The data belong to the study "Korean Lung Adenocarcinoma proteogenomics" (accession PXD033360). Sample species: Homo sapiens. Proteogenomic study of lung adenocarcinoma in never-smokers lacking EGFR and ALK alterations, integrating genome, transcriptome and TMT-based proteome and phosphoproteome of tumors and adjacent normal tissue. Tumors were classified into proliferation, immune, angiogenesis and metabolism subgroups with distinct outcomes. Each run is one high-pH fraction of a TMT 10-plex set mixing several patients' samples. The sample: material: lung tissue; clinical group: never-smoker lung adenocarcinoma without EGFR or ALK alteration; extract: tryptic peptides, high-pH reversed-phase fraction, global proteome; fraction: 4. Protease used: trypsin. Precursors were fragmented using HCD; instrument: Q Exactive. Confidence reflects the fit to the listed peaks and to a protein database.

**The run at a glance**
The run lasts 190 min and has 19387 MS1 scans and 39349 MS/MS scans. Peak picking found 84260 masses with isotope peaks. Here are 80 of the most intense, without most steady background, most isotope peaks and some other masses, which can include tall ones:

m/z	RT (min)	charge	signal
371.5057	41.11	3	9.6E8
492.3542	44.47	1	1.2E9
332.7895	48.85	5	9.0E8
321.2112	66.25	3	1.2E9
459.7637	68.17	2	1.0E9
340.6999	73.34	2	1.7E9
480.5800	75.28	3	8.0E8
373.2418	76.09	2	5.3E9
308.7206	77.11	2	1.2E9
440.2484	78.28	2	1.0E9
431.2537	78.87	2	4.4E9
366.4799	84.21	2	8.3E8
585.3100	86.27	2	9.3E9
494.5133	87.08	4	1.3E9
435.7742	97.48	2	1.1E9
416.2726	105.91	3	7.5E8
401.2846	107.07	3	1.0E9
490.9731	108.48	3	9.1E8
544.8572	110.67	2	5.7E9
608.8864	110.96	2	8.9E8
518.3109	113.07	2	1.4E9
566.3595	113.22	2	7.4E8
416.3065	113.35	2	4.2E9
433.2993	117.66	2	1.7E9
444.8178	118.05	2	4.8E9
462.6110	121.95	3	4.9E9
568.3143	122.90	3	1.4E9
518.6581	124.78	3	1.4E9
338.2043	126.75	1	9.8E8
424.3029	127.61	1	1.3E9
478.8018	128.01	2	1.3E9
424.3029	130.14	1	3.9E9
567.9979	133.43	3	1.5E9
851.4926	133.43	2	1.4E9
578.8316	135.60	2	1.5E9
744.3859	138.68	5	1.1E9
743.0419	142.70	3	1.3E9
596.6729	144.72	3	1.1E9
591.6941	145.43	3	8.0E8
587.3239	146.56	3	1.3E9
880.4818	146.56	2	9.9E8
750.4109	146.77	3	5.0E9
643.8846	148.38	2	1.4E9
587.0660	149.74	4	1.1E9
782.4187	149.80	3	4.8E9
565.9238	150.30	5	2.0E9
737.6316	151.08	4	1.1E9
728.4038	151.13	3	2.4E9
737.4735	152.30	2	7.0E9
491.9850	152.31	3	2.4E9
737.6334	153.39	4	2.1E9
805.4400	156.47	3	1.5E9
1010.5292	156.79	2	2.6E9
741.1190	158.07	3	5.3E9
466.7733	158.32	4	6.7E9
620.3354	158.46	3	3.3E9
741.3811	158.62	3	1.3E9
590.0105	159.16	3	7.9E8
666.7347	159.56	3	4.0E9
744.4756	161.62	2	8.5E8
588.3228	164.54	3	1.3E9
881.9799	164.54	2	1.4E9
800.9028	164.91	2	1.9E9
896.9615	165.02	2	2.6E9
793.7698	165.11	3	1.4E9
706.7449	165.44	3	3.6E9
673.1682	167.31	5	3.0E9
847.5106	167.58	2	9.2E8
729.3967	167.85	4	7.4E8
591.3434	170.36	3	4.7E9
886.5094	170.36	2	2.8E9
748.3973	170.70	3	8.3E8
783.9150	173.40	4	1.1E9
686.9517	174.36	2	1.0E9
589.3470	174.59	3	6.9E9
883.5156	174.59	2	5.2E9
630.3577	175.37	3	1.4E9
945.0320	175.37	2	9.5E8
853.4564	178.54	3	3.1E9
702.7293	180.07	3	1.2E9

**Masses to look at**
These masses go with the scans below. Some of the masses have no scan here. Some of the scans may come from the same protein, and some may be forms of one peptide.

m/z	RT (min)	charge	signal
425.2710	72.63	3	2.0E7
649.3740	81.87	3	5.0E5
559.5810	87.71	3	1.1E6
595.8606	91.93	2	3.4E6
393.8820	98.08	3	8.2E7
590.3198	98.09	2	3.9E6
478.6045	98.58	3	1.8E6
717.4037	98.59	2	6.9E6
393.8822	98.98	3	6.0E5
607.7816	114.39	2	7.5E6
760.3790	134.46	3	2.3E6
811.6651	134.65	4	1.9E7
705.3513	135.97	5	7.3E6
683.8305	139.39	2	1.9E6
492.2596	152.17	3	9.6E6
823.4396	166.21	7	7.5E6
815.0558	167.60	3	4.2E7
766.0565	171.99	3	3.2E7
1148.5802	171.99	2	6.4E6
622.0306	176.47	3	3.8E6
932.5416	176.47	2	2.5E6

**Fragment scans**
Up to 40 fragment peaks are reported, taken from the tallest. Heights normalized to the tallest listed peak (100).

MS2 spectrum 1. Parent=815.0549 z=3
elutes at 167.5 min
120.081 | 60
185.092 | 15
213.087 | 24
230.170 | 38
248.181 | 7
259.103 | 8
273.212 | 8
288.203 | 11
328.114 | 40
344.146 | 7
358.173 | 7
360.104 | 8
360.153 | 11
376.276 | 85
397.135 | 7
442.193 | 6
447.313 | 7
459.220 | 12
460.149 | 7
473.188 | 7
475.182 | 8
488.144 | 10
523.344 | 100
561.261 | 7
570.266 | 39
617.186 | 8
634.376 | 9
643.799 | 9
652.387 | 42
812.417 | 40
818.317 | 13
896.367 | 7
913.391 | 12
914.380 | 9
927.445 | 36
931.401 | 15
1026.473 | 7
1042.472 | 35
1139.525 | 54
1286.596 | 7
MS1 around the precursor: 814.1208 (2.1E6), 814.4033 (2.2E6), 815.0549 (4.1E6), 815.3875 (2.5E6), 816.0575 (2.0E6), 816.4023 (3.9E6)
Peak identities: 376.276 -> y1 +K(+229.16) | 523.344 -> y2 +F | 652.387 -> y3 +E | 812.417 -> y4 +C(+57.02) | 927.445 -> y5 +D | 1042.472 -> y6 +D | 1139.525 -> y7 +P | 570.266 -> y7^2+ | 1286.596 -> y8 +F | 643.799 -> y8^2+ | 360.153 -> b4 | 459.220 -> b5 +V | 818.317 -> b8 +EDD | 931.401 -> b9 +L | 634.376 -> y3-H2O | 561.261 -> y7-H2O^2+ | 442.193 -> b5-NH3 | 913.391 -> b9-H2O | 914.380 -> b9-NH3 | 1026.473 -> b10-H2O | 185.092 -> int(PD-CO) | 213.087 -> int(PD) | 259.103 -> int(SGN) | 328.114 -> int(PDD) | 344.146 -> int(VED) | 358.173 -> int(SGNV) | 360.104 -> int(EDD) | 473.188 -> int(EDDL) | 475.182 -> int(FPDD) | 488.144 -> int(PDDC(+57.02)) | 617.186 -> int(PDDC(+57.02)E) | 120.081 -> Imm-F | 230.170 -> cleaved tag
Likeliest peptide: TSGNVEDDLIIFPDDC(+57.02)EFK(+229.16) (99%)

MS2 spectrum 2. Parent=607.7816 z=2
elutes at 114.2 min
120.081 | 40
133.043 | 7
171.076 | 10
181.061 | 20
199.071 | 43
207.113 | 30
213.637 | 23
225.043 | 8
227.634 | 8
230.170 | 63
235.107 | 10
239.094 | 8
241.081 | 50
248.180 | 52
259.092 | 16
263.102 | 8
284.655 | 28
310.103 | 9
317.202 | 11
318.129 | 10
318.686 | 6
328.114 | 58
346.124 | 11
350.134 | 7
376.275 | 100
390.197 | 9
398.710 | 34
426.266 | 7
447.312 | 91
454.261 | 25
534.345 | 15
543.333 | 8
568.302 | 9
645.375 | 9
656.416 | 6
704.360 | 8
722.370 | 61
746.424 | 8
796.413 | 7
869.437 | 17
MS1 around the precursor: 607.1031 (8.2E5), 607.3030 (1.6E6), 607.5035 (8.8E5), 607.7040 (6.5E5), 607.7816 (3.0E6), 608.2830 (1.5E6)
Peak identities: 376.275 -> y1 +K(+229.16) | 447.312 -> y2 +A | 722.370 -> y4 +DC(+57.02) | 869.437 -> y5 +F | 259.092 -> b2 +(+42.01)-SE | 346.124 -> b3 +S | 704.360 -> y4-H2O | 241.081 -> b2-H2O | 328.114 -> b3-H2O | 318.129 -> a3 | 207.113 -> int(SF-CO) | 235.107 -> int(SF) | 263.102 -> int(FD) | 350.134 -> int(SFD) | 120.081 -> Imm-F | 133.043 -> Imm-C(cam) | 230.170 -> cleaved tag
Likeliest peptide: (+42.01)-SESFDC(+57.02)AK(+229.16) (99%)

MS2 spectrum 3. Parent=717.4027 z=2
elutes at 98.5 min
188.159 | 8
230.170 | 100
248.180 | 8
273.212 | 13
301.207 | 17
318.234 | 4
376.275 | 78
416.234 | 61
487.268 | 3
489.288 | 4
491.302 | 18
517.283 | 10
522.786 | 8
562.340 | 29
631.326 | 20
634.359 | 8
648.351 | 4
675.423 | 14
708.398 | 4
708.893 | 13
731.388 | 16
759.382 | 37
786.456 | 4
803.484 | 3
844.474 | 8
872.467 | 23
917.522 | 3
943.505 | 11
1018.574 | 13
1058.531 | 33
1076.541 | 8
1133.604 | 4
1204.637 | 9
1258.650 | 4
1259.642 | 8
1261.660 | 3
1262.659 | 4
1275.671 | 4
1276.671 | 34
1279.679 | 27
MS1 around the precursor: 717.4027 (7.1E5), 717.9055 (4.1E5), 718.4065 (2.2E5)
Peak identities: 376.275 -> y1 +K(+229.16) | 491.302 -> y2 +D | 562.340 -> y3 +A | 675.423 -> y4 +L | 803.484 -> y5 +Q | 917.522 -> y6 +N | 1018.574 -> y7 +T | 1133.604 -> y8 +D | 301.207 -> b1 +(+229.16)-A | 416.234 -> b2 +D | 517.283 -> b3 +T | 631.326 -> b4 +N | 759.382 -> b5 +Q | 872.467 -> b6 +L | 943.505 -> b7 +A | 1058.531 -> b8 +D | 786.456 -> y5-NH3 | 273.212 -> a1 | 489.288 -> a3 | 731.388 -> a5 | 844.474 -> a6 | 708.398 -> precursor-H2O^2+ | 708.893 -> precursor-NH3^2+ | 230.170 -> cleaved tag
Likeliest peptide: (+229.16)-ADTNQLADK(+229.16) (99%)

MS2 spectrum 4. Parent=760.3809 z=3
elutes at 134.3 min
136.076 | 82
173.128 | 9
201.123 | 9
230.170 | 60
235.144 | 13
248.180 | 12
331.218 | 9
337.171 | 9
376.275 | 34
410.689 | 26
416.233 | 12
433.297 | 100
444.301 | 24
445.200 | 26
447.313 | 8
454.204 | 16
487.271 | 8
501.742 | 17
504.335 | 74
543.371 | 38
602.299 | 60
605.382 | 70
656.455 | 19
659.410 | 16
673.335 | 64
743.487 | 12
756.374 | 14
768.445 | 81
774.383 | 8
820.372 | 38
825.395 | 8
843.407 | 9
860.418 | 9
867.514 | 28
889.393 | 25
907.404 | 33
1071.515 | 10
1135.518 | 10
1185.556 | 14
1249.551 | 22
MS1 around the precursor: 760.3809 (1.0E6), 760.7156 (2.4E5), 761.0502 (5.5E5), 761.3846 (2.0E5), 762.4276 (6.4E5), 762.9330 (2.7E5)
Peak identities: 376.275 -> y1 +K(+229.16) | 433.297 -> y2 +G | 504.335 -> y3 +A | 605.382 -> y4 +T | 768.445 -> y5 +Y | 867.514 -> y6 +V | 416.233 -> b2 +(+229.16)-GE | 487.271 -> b3 +A | 602.299 -> b4 +D | 673.335 -> b5 +A | 820.372 -> b6 +M(+15.99) | 907.404 -> b7 +S | 1135.518 -> b9 +LD | 1249.551 -> b11 +GG | 756.374 -> b6-CH4SO | 843.407 -> b7-CH4SO | 889.393 -> b7-H2O | 1071.515 -> b9-CH4SO | 1185.556 -> b11-CH4SO | 173.128 -> int(SL-CO) | 201.123 -> int(SL) | 136.076 -> Imm-Y | 230.170 -> cleaved tag
Likeliest peptide: (+229.16)-GEADAM(+15.99)SLDGGYVYTAGK(+229.16) (99%)

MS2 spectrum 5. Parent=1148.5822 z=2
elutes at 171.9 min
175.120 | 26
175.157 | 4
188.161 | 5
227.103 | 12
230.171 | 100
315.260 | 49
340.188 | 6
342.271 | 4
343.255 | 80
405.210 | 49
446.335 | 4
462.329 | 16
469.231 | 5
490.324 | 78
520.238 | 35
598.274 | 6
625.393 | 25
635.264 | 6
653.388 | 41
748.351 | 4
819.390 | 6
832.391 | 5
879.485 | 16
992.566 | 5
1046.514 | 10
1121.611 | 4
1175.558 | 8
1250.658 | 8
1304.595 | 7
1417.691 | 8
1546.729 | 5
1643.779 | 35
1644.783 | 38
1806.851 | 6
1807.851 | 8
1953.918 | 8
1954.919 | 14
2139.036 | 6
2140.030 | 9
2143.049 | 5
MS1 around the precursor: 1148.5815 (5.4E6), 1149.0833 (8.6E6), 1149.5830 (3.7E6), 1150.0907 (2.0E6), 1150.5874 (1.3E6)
Peak identities: 175.120 -> y1 +R | 405.210 -> y3 +TE | 520.238 -> y4 +D | 635.264 -> y5 +D | 748.351 -> y6 +L | 819.390 -> y7 +A | 1046.514 -> y9 +VQ | 1175.558 -> y10 +E | 1304.595 -> y11 +E | 1417.691 -> y12 +I | 1546.729 -> y13 +E | 1643.779 -> y14 +P | 1806.851 -> y15 +Y | 1953.918 -> y16 +F | 343.255 -> b1 +(+229.16)-I | 490.324 -> b2 +F | 653.388 -> b3 +Y | 879.485 -> b5 +PE | 992.566 -> b6 +I | 1121.611 -> b7 +E | 1250.658 -> b8 +E | 315.260 -> a1 | 462.329 -> a2 | 625.393 -> a3 | 227.103 -> int(PE) | 340.188 -> int(PEI) | 469.231 -> int(PEIE) | 598.274 -> int(PEIEE) | 230.171 -> cleaved tag | 1644.783 -> y14 isotope | 1807.851 -> y15 isotope | 1954.919 -> y16 isotope
Likeliest peptide: (+229.16)-IFYPEIEEVQALDDTER (99%)

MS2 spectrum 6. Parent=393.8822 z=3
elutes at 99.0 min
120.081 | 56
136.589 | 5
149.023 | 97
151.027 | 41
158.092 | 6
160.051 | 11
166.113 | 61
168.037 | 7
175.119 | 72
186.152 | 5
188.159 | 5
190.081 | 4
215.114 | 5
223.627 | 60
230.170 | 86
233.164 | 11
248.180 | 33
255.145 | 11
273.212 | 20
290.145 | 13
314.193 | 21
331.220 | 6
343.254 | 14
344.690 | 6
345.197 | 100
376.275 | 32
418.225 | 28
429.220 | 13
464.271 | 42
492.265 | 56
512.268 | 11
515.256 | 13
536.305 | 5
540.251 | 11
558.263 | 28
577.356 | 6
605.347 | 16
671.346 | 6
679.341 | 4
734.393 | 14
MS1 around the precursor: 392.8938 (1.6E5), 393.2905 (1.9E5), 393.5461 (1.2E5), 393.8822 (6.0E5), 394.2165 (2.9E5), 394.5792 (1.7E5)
Peak identities: 175.119 -> y1 +R | 331.220 -> y2 +R | 166.113 -> y2^2+ | 223.627 -> y3^2+ +D | 344.690 -> y5^2+ +LE | 418.225 -> y6^2+ +F | 345.197 -> b1 +(+229.16)-D | 492.265 -> b2 +F | 605.347 -> b3 +L | 734.393 -> b4 +E | 158.092 -> y1-NH3 | 314.193 -> y2-NH3 | 429.220 -> y3-NH3 | 215.114 -> y3-NH3^2+ | 558.263 -> y4-NH3 | 671.346 -> y5-NH3 | 464.271 -> a2 | 577.356 -> a3 | 120.081 -> Imm-F | 230.170 -> cleaved tag
Likeliest peptide: (+229.16)-DFLEDRR (99%)

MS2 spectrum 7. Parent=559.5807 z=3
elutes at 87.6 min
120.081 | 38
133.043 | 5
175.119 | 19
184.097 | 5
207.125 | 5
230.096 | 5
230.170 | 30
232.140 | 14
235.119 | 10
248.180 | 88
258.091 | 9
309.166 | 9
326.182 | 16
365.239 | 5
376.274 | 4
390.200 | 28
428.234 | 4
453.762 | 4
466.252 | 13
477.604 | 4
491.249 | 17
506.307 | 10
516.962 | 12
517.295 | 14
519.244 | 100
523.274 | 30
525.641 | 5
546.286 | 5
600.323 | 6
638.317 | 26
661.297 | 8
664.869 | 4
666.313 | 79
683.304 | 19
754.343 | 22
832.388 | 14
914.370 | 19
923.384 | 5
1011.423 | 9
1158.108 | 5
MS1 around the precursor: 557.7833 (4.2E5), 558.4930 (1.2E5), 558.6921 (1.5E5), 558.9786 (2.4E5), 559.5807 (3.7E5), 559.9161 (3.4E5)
Peak identities: 175.119 -> y1 +R | 232.140 -> y2 +G | 466.252 -> y4 +PH | 523.274 -> y5 +G | 683.304 -> y6 +C(+57.02) | 754.343 -> y7 +A | 914.370 -> y8 +C(+57.02) | 1011.423 -> y9 +P | 390.200 -> b1 +(+229.16)-C(+57.02) | 519.244 -> b2 +E | 666.313 -> b3 +F | 491.249 -> a2 | 638.317 -> a3 | 207.125 -> int(PH-CO) | 230.096 -> int(PC(+57.02)-CO) | 235.119 -> int(PH) | 258.091 -> int(PC(+57.02)) | 120.081 -> Imm-F | 133.043 -> Imm-C(cam) | 230.170 -> cleaved tag
Likeliest peptide: (+229.16)-C(+57.02)EFPC(+57.02)AC(+57.02)GPHGR (99%)

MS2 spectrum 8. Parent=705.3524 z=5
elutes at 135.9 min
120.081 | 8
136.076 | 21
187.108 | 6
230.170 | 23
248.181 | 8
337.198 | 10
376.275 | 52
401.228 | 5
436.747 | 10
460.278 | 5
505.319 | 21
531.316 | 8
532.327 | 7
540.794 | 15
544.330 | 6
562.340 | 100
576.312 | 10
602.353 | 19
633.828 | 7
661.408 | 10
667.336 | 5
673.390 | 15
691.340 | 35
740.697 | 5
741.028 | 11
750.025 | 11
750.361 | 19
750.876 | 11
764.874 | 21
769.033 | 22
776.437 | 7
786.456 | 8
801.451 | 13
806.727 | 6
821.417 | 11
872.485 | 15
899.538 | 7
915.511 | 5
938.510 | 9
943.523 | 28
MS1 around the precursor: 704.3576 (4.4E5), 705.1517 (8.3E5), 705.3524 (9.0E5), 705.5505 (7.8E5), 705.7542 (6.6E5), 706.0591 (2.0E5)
Peak identities: 376.275 -> y1 +K(+229.16) | 505.319 -> y2 +E | 562.340 -> y3 +G | 661.408 -> y4 +V | 776.437 -> y5 +D | 460.278 -> b2 +(+229.16)-VM | 531.316 -> b3 +A | 602.353 -> b4 +A | 673.390 -> b5 +A | 801.451 -> b6 +Q | 872.485 -> b7 +A | 943.523 -> b8 +A | 540.794 -> b9^2+ +H | 576.312 -> b10^2+ +A | 633.828 -> b11^2+ +D | 691.340 -> b12^2+ +D | 764.874 -> b13^2+ +F | 821.417 -> b14^2+ +I | 544.330 -> y3-H2O | 120.081 -> Imm-F | 136.076 -> Imm-Y | 230.170 -> cleaved tag
Likeliest peptide: (+229.16)-VMAAAQAAHADDFIQEM(+15.99)EHGIYTDVGEK(+229.16) via the M+1 peak (90%)

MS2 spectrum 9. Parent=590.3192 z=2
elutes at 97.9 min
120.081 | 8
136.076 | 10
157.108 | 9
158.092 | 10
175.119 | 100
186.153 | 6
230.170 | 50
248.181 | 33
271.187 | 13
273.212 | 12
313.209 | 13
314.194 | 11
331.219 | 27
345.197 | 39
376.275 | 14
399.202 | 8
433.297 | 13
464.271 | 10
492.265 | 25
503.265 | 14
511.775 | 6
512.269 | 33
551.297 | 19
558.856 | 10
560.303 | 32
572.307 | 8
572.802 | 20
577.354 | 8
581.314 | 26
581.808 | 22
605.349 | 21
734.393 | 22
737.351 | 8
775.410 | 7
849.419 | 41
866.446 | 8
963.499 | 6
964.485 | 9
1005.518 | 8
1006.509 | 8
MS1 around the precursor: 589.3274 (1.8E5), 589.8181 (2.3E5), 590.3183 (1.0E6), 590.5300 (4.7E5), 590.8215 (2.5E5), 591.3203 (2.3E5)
The same neutral mass as scan 6, in a different charge state. The peaks in common include scan 6's b1, b2, b3, b4, y1 and y2.
Peak identities: 175.119 -> y1 +R | 331.219 -> y2 +R | 345.197 -> b1 +(+229.16)-D | 492.265 -> b2 +F | 605.349 -> b3 +L | 734.393 -> b4 +E | 849.419 -> b5 +D | 1005.518 -> b6 +R | 503.265 -> b6^2+ | 157.108 -> y1-H2O | 158.092 -> y1-NH3 | 313.209 -> y2-H2O | 314.194 -> y2-NH3 | 464.271 -> a2 | 577.354 -> a3 | 581.314 -> precursor-H2O^2+ | 581.808 -> precursor-NH3^2+ | 120.081 -> Imm-F | 230.170 -> cleaved tag
Likeliest peptide: (+229.16)-DFLEDRR (95%)

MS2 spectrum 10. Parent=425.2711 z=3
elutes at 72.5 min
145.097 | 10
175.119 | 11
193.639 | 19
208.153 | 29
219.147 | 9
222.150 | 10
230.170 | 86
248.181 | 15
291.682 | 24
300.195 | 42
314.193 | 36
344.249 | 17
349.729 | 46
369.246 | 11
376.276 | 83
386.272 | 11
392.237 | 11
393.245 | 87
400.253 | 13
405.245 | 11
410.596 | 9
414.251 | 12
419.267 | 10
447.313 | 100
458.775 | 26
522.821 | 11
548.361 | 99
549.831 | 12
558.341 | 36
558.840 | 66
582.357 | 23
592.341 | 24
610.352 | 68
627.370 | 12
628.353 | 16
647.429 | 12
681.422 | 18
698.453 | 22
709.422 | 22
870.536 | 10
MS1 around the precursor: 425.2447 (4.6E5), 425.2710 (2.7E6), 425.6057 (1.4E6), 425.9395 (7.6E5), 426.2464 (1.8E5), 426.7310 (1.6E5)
Peak identities: 376.276 -> y1 +K(+229.16) | 447.313 -> y2 +A | 548.361 -> y3 +T | 647.429 -> y4 +V | 386.272 -> b1 +(+229.16)-R | 193.639 -> b1^2+ | 222.150 -> b2^2+ +G | 314.193 -> b4^2+ +PS | 414.251 -> b6^2+ +VT | 610.352 -> b4-NH3 | 709.422 -> b5-NH3 | 405.245 -> b6-H2O^2+ | 419.267 -> precursor-H2O^3+ | 230.170 -> cleaved tag
Likeliest peptide: (+229.16)-RGPSVTAK(+229.16) (99%)

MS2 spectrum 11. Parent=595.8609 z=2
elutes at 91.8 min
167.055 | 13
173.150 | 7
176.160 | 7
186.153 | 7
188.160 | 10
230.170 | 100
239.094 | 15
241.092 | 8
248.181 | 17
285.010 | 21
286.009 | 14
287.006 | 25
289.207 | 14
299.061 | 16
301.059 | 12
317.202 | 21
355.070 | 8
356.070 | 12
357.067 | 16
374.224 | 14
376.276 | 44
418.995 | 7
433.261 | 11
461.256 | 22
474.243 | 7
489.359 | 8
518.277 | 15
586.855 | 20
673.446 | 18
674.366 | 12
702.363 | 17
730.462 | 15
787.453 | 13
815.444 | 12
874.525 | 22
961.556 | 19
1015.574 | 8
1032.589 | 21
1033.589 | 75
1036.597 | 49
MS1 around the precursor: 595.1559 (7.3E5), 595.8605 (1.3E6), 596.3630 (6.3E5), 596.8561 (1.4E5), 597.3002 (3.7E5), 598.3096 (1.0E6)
Peak identities: 376.276 -> y1 +K(+229.16) | 489.359 -> y2 +L | 673.446 -> y4 +PS | 730.462 -> y5 +G | 874.525 -> y7 +GS | 317.202 -> b1 +(+229.16)-S | 374.224 -> b2 +G | 461.256 -> b3 +S | 518.277 -> b4 +G | 702.363 -> b6 +PS | 815.444 -> b7 +L | 289.207 -> a1 | 433.261 -> a3 | 674.366 -> a6 | 787.453 -> a7 | 586.855 -> precursor-H2O^2+ | 230.170 -> cleaved tag
Likeliest peptide: (+229.16)-SGSGPSLK(+229.16) (99%)

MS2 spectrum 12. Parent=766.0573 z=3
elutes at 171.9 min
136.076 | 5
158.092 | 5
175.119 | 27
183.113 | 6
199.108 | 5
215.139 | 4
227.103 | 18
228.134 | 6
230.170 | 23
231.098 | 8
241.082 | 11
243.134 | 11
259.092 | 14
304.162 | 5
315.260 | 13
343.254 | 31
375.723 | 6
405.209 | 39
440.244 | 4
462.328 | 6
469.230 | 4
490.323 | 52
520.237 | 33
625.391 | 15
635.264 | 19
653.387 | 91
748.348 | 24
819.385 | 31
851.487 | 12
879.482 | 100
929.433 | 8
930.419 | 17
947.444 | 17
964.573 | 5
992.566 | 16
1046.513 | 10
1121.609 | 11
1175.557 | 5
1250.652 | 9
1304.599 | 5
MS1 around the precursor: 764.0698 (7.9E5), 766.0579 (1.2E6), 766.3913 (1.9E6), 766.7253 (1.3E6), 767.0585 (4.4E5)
Same neutral mass as scan 5, at another charge and at about the same time. Shared peaks include that scan's y3, y4, y5, y6, y7, y9, y10 and y11.
Peak identities: 175.119 -> y1 +R | 304.162 -> y2 +E | 405.209 -> y3 +T | 520.237 -> y4 +D | 635.264 -> y5 +D | 748.348 -> y6 +L | 819.385 -> y7 +A | 947.444 -> y8 +Q | 1046.513 -> y9 +V | 1175.557 -> y10 +E | 1304.599 -> y11 +E | 343.254 -> b1 +(+229.16)-I | 490.323 -> b2 +F | 653.387 -> b3 +Y | 879.482 -> b5 +PE | 992.566 -> b6 +I | 1121.609 -> b7 +E | 1250.652 -> b8 +E | 158.092 -> y1-NH3 | 929.433 -> y8-H2O | 930.419 -> y8-NH3 | 315.260 -> a1 | 462.328 -> a2 | 625.391 -> a3 | 851.487 -> a5 | 964.573 -> a6 | 199.108 -> int(PE-CO) | 215.139 -> int(EI-CO) | 227.103 -> int(PE) | 228.134 -> int(VQ) | 231.098 -> int(TE) | 241.082 -> int(EE-H2O) | 243.134 -> int(EI) | 259.092 -> int(EE) | 469.230 -> int(PEIE) | 136.076 -> Imm-Y | 230.170 -> cleaved tag
Likeliest peptide: (+229.16)-IFYPEIEEVQALDDTER (99%)

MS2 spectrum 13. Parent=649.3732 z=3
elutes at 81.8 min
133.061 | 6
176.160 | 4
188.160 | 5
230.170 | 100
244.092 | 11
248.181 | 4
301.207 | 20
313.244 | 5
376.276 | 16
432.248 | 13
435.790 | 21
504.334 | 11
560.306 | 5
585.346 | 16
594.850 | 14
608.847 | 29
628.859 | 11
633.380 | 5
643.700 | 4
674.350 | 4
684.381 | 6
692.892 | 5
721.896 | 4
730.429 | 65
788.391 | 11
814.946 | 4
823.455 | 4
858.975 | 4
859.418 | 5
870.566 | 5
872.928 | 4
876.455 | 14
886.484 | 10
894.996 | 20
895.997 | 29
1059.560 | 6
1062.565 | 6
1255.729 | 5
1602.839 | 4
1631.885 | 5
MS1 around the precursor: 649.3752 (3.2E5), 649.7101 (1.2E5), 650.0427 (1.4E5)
Peak identities: 376.276 -> y1 +K(+229.16) | 504.334 -> y2 +Q | 633.380 -> y3 +E | 730.429 -> y4 +P | 823.455 -> y10^2+ | 301.207 -> b1 +(+229.16)-A | 432.248 -> b2 +M | 560.306 -> b3 +Q | 674.350 -> b4 +N | 788.391 -> b5 +N | 608.847 -> b7^2+ +AK(+229.16) | 721.896 -> b9^2+ +PE | 814.946 -> y10-NH3^2+ | 643.700 -> precursor-NH3^3+ | 230.170 -> cleaved tag
Likeliest peptide: (+229.16)-AMQNNAK(+229.16)PEQK(+229.16) (99%)

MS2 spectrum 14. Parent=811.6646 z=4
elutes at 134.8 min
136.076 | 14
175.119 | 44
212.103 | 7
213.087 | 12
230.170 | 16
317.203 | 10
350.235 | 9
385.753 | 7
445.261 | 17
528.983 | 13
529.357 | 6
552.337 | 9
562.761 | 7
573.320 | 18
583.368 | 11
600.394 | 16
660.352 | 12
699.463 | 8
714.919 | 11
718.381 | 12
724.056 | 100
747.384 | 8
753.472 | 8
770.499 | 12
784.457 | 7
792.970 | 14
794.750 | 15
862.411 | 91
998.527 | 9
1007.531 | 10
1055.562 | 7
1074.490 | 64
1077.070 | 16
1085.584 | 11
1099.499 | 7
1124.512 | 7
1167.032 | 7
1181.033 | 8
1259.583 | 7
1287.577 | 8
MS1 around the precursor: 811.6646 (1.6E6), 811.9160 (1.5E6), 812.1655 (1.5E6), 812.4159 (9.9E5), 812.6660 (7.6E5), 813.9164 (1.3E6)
Peak identities: 175.119 -> y1 +R | 529.357 -> y4 +VVR | 600.394 -> y5 +A | 699.463 -> y6 +V | 350.235 -> y6^2+ | 770.499 -> y7 +A | 385.753 -> y7^2+ | 552.337 -> y10^2+ +GYL | 714.919 -> y13^2+ +PVE | 792.970 -> y14^2+ +R | 528.983 -> y14^3+ | 1085.584 -> y19^2+ | 724.056 -> y19^3+ | 794.750 -> y21^3+ +PD | 317.203 -> b1 +(+229.16)-S | 445.261 -> b2 +Q | 573.320 -> b3 +Q | 660.352 -> b4 +S | 747.384 -> b5 +S | 862.411 -> b6 +D | 1074.490 -> b8 +PD | 1099.499 -> b18^2+ | 1181.033 -> b19^2+ +Y | 583.368 -> y5-NH3 | 753.472 -> y7-NH3 | 784.457 -> y14-NH3^2+ | 1077.070 -> y19-NH3^2+ | 212.103 -> int(PN) | 213.087 -> int(DP) | 136.076 -> Imm-Y | 230.170 -> cleaved tag
Likeliest peptide: (+229.16)-SQQSSDPDPNC(+57.02)VDRPVEGYLAVAVVRR (99%)

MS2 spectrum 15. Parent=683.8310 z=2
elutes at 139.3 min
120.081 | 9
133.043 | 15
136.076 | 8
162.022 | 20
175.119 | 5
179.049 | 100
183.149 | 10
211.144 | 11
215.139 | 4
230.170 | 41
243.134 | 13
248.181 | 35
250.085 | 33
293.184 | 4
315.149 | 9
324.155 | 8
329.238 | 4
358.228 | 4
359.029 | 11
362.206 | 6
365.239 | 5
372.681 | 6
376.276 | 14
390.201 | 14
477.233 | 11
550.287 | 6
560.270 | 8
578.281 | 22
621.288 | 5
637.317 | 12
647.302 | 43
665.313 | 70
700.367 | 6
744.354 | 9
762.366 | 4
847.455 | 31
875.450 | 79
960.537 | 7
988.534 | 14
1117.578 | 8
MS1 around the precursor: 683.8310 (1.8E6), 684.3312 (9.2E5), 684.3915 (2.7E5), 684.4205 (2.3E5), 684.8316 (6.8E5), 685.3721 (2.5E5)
Peak identities: 179.049 -> y1 +C(+57.02) | 250.085 -> y2 +A | 390.201 -> b1 +(+229.16)-C(+57.02) | 477.233 -> b2 +S | 578.281 -> b3 +T | 665.313 -> b4 +S | 762.366 -> b5 +P | 875.450 -> b6 +L | 988.534 -> b7 +L | 1117.578 -> b8 +E | 560.270 -> b3-H2O | 647.302 -> b4-H2O | 744.354 -> b5-H2O | 362.206 -> a1 | 550.287 -> a3 | 637.317 -> a4 | 847.455 -> a6 | 960.537 -> a7 | 183.149 -> int(PL-CO) | 211.144 -> int(PL) | 215.139 -> int(LE-CO) | 243.134 -> int(LE) | 133.043 -> Imm-C(cam) | 230.170 -> cleaved tag
Likeliest peptide: (+229.16)-C(+57.02)STSPLLEAC(+57.02) (99%)

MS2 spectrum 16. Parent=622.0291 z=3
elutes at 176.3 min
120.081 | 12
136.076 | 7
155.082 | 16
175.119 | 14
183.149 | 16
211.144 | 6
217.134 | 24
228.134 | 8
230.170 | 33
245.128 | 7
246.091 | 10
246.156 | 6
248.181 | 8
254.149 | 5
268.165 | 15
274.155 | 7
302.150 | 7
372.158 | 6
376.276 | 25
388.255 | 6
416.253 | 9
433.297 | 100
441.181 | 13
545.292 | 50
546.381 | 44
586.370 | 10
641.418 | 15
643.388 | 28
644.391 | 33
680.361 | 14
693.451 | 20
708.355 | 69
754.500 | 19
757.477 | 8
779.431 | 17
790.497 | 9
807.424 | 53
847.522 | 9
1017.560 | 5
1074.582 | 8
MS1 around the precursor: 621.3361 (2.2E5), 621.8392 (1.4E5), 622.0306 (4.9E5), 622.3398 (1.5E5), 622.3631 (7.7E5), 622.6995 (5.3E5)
Peak identities: 376.276 -> y1 +K(+229.16) | 433.297 -> y2 +G | 546.381 -> y3 +L | 693.451 -> y4 +F | 790.497 -> y5 +P | 847.522 -> y6 +G | 416.253 -> b1 +(+229.16)-W | 545.292 -> b2 +E | 708.355 -> b3 +Y | 807.424 -> b4 +V | 1017.560 -> b6 +PL | 1074.582 -> b7 +G | 388.255 -> a1 | 680.361 -> a3 | 779.431 -> a4 | 155.082 -> int(GP) | 183.149 -> int(PL-CO) | 211.144 -> int(PL) | 217.134 -> int(PF-CO) | 245.128 -> int(PF) | 268.165 -> int(PLG) | 302.150 -> int(GPF) | 120.081 -> Imm-F | 136.076 -> Imm-Y | 230.170 -> cleaved tag
Likeliest peptide: (+229.16)-WEYVPLGPFLGK(+229.16) (99%)

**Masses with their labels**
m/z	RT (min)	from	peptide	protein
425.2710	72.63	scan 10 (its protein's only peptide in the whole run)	(+229.16)-RGPSVTAK(+229.16)	PPIC (rests on one peptide)
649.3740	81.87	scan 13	(+229.16)-AMQNNAK(+229.16)PEQK(+229.16)	ADRM1
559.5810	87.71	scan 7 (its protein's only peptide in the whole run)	(+229.16)-C(+57.02)EFPC(+57.02)AC(+57.02)GPHGR	SCARF1 (rests on one peptide)
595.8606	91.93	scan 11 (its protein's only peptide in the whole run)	(+229.16)-SGSGPSLK(+229.16)	SPN (rests on one peptide)
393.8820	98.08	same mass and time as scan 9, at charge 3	(+229.16)-DFLEDRR	HLA-DRB5
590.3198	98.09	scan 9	(+229.16)-DFLEDRR	HLA-DRB5
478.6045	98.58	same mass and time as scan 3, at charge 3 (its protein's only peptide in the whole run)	(+229.16)-ADTNQLADK(+229.16)	TGOLN2 (rests on one peptide)
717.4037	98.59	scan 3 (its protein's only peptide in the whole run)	(+229.16)-ADTNQLADK(+229.16)	TGOLN2 (rests on one peptide)
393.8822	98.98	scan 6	(+229.16)-DFLEDRR	HLA-DRB5
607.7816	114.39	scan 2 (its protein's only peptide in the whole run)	(+42.01)-SESFDC(+57.02)AK(+229.16)	FHL3 (rests on one peptide)
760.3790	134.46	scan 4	(+229.16)-GEADAM(+15.99)SLDGGYVYTAGK(+229.16)	LTF
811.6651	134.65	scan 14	(+229.16)-SQQSSDPDPNC(+57.02)VDRPVEGYLAVAVVRR	LTF
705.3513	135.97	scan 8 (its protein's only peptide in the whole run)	(+229.16)-VMAAAQAAHADDFIQEM(+15.99)EHGIYTDVGEK(+229.16) via the M+1 peak	TAP2 (rests on one peptide)
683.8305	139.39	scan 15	(+229.16)-C(+57.02)STSPLLEAC(+57.02)	LTF
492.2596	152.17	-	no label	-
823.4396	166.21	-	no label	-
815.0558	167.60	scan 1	TSGNVEDDLIIFPDDC(+57.02)EFK(+229.16)	ADRM1
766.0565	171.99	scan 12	(+229.16)-IFYPEIEEVQALDDTER	DUT
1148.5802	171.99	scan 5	(+229.16)-IFYPEIEEVQALDDTER	DUT
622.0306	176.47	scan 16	(+229.16)-WEYVPLGPFLGK(+229.16)	FAH
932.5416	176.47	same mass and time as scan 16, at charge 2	(+229.16)-WEYVPLGPFLGK(+229.16)	FAH

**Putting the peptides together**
- Scans 1 and 13: 2 peptides of Proteasomal ubiquitin receptor ADRM1 (ADRM1, Q16186). These scans cover residues 65-83 and 380-390 of its 407 residues.
- Scans 4, 14 and 15: 3 peptides of Lactotransferrin (LTF, P02788). These scans cover residues 406-423, 436-462 and 696-705 of its 710 residues.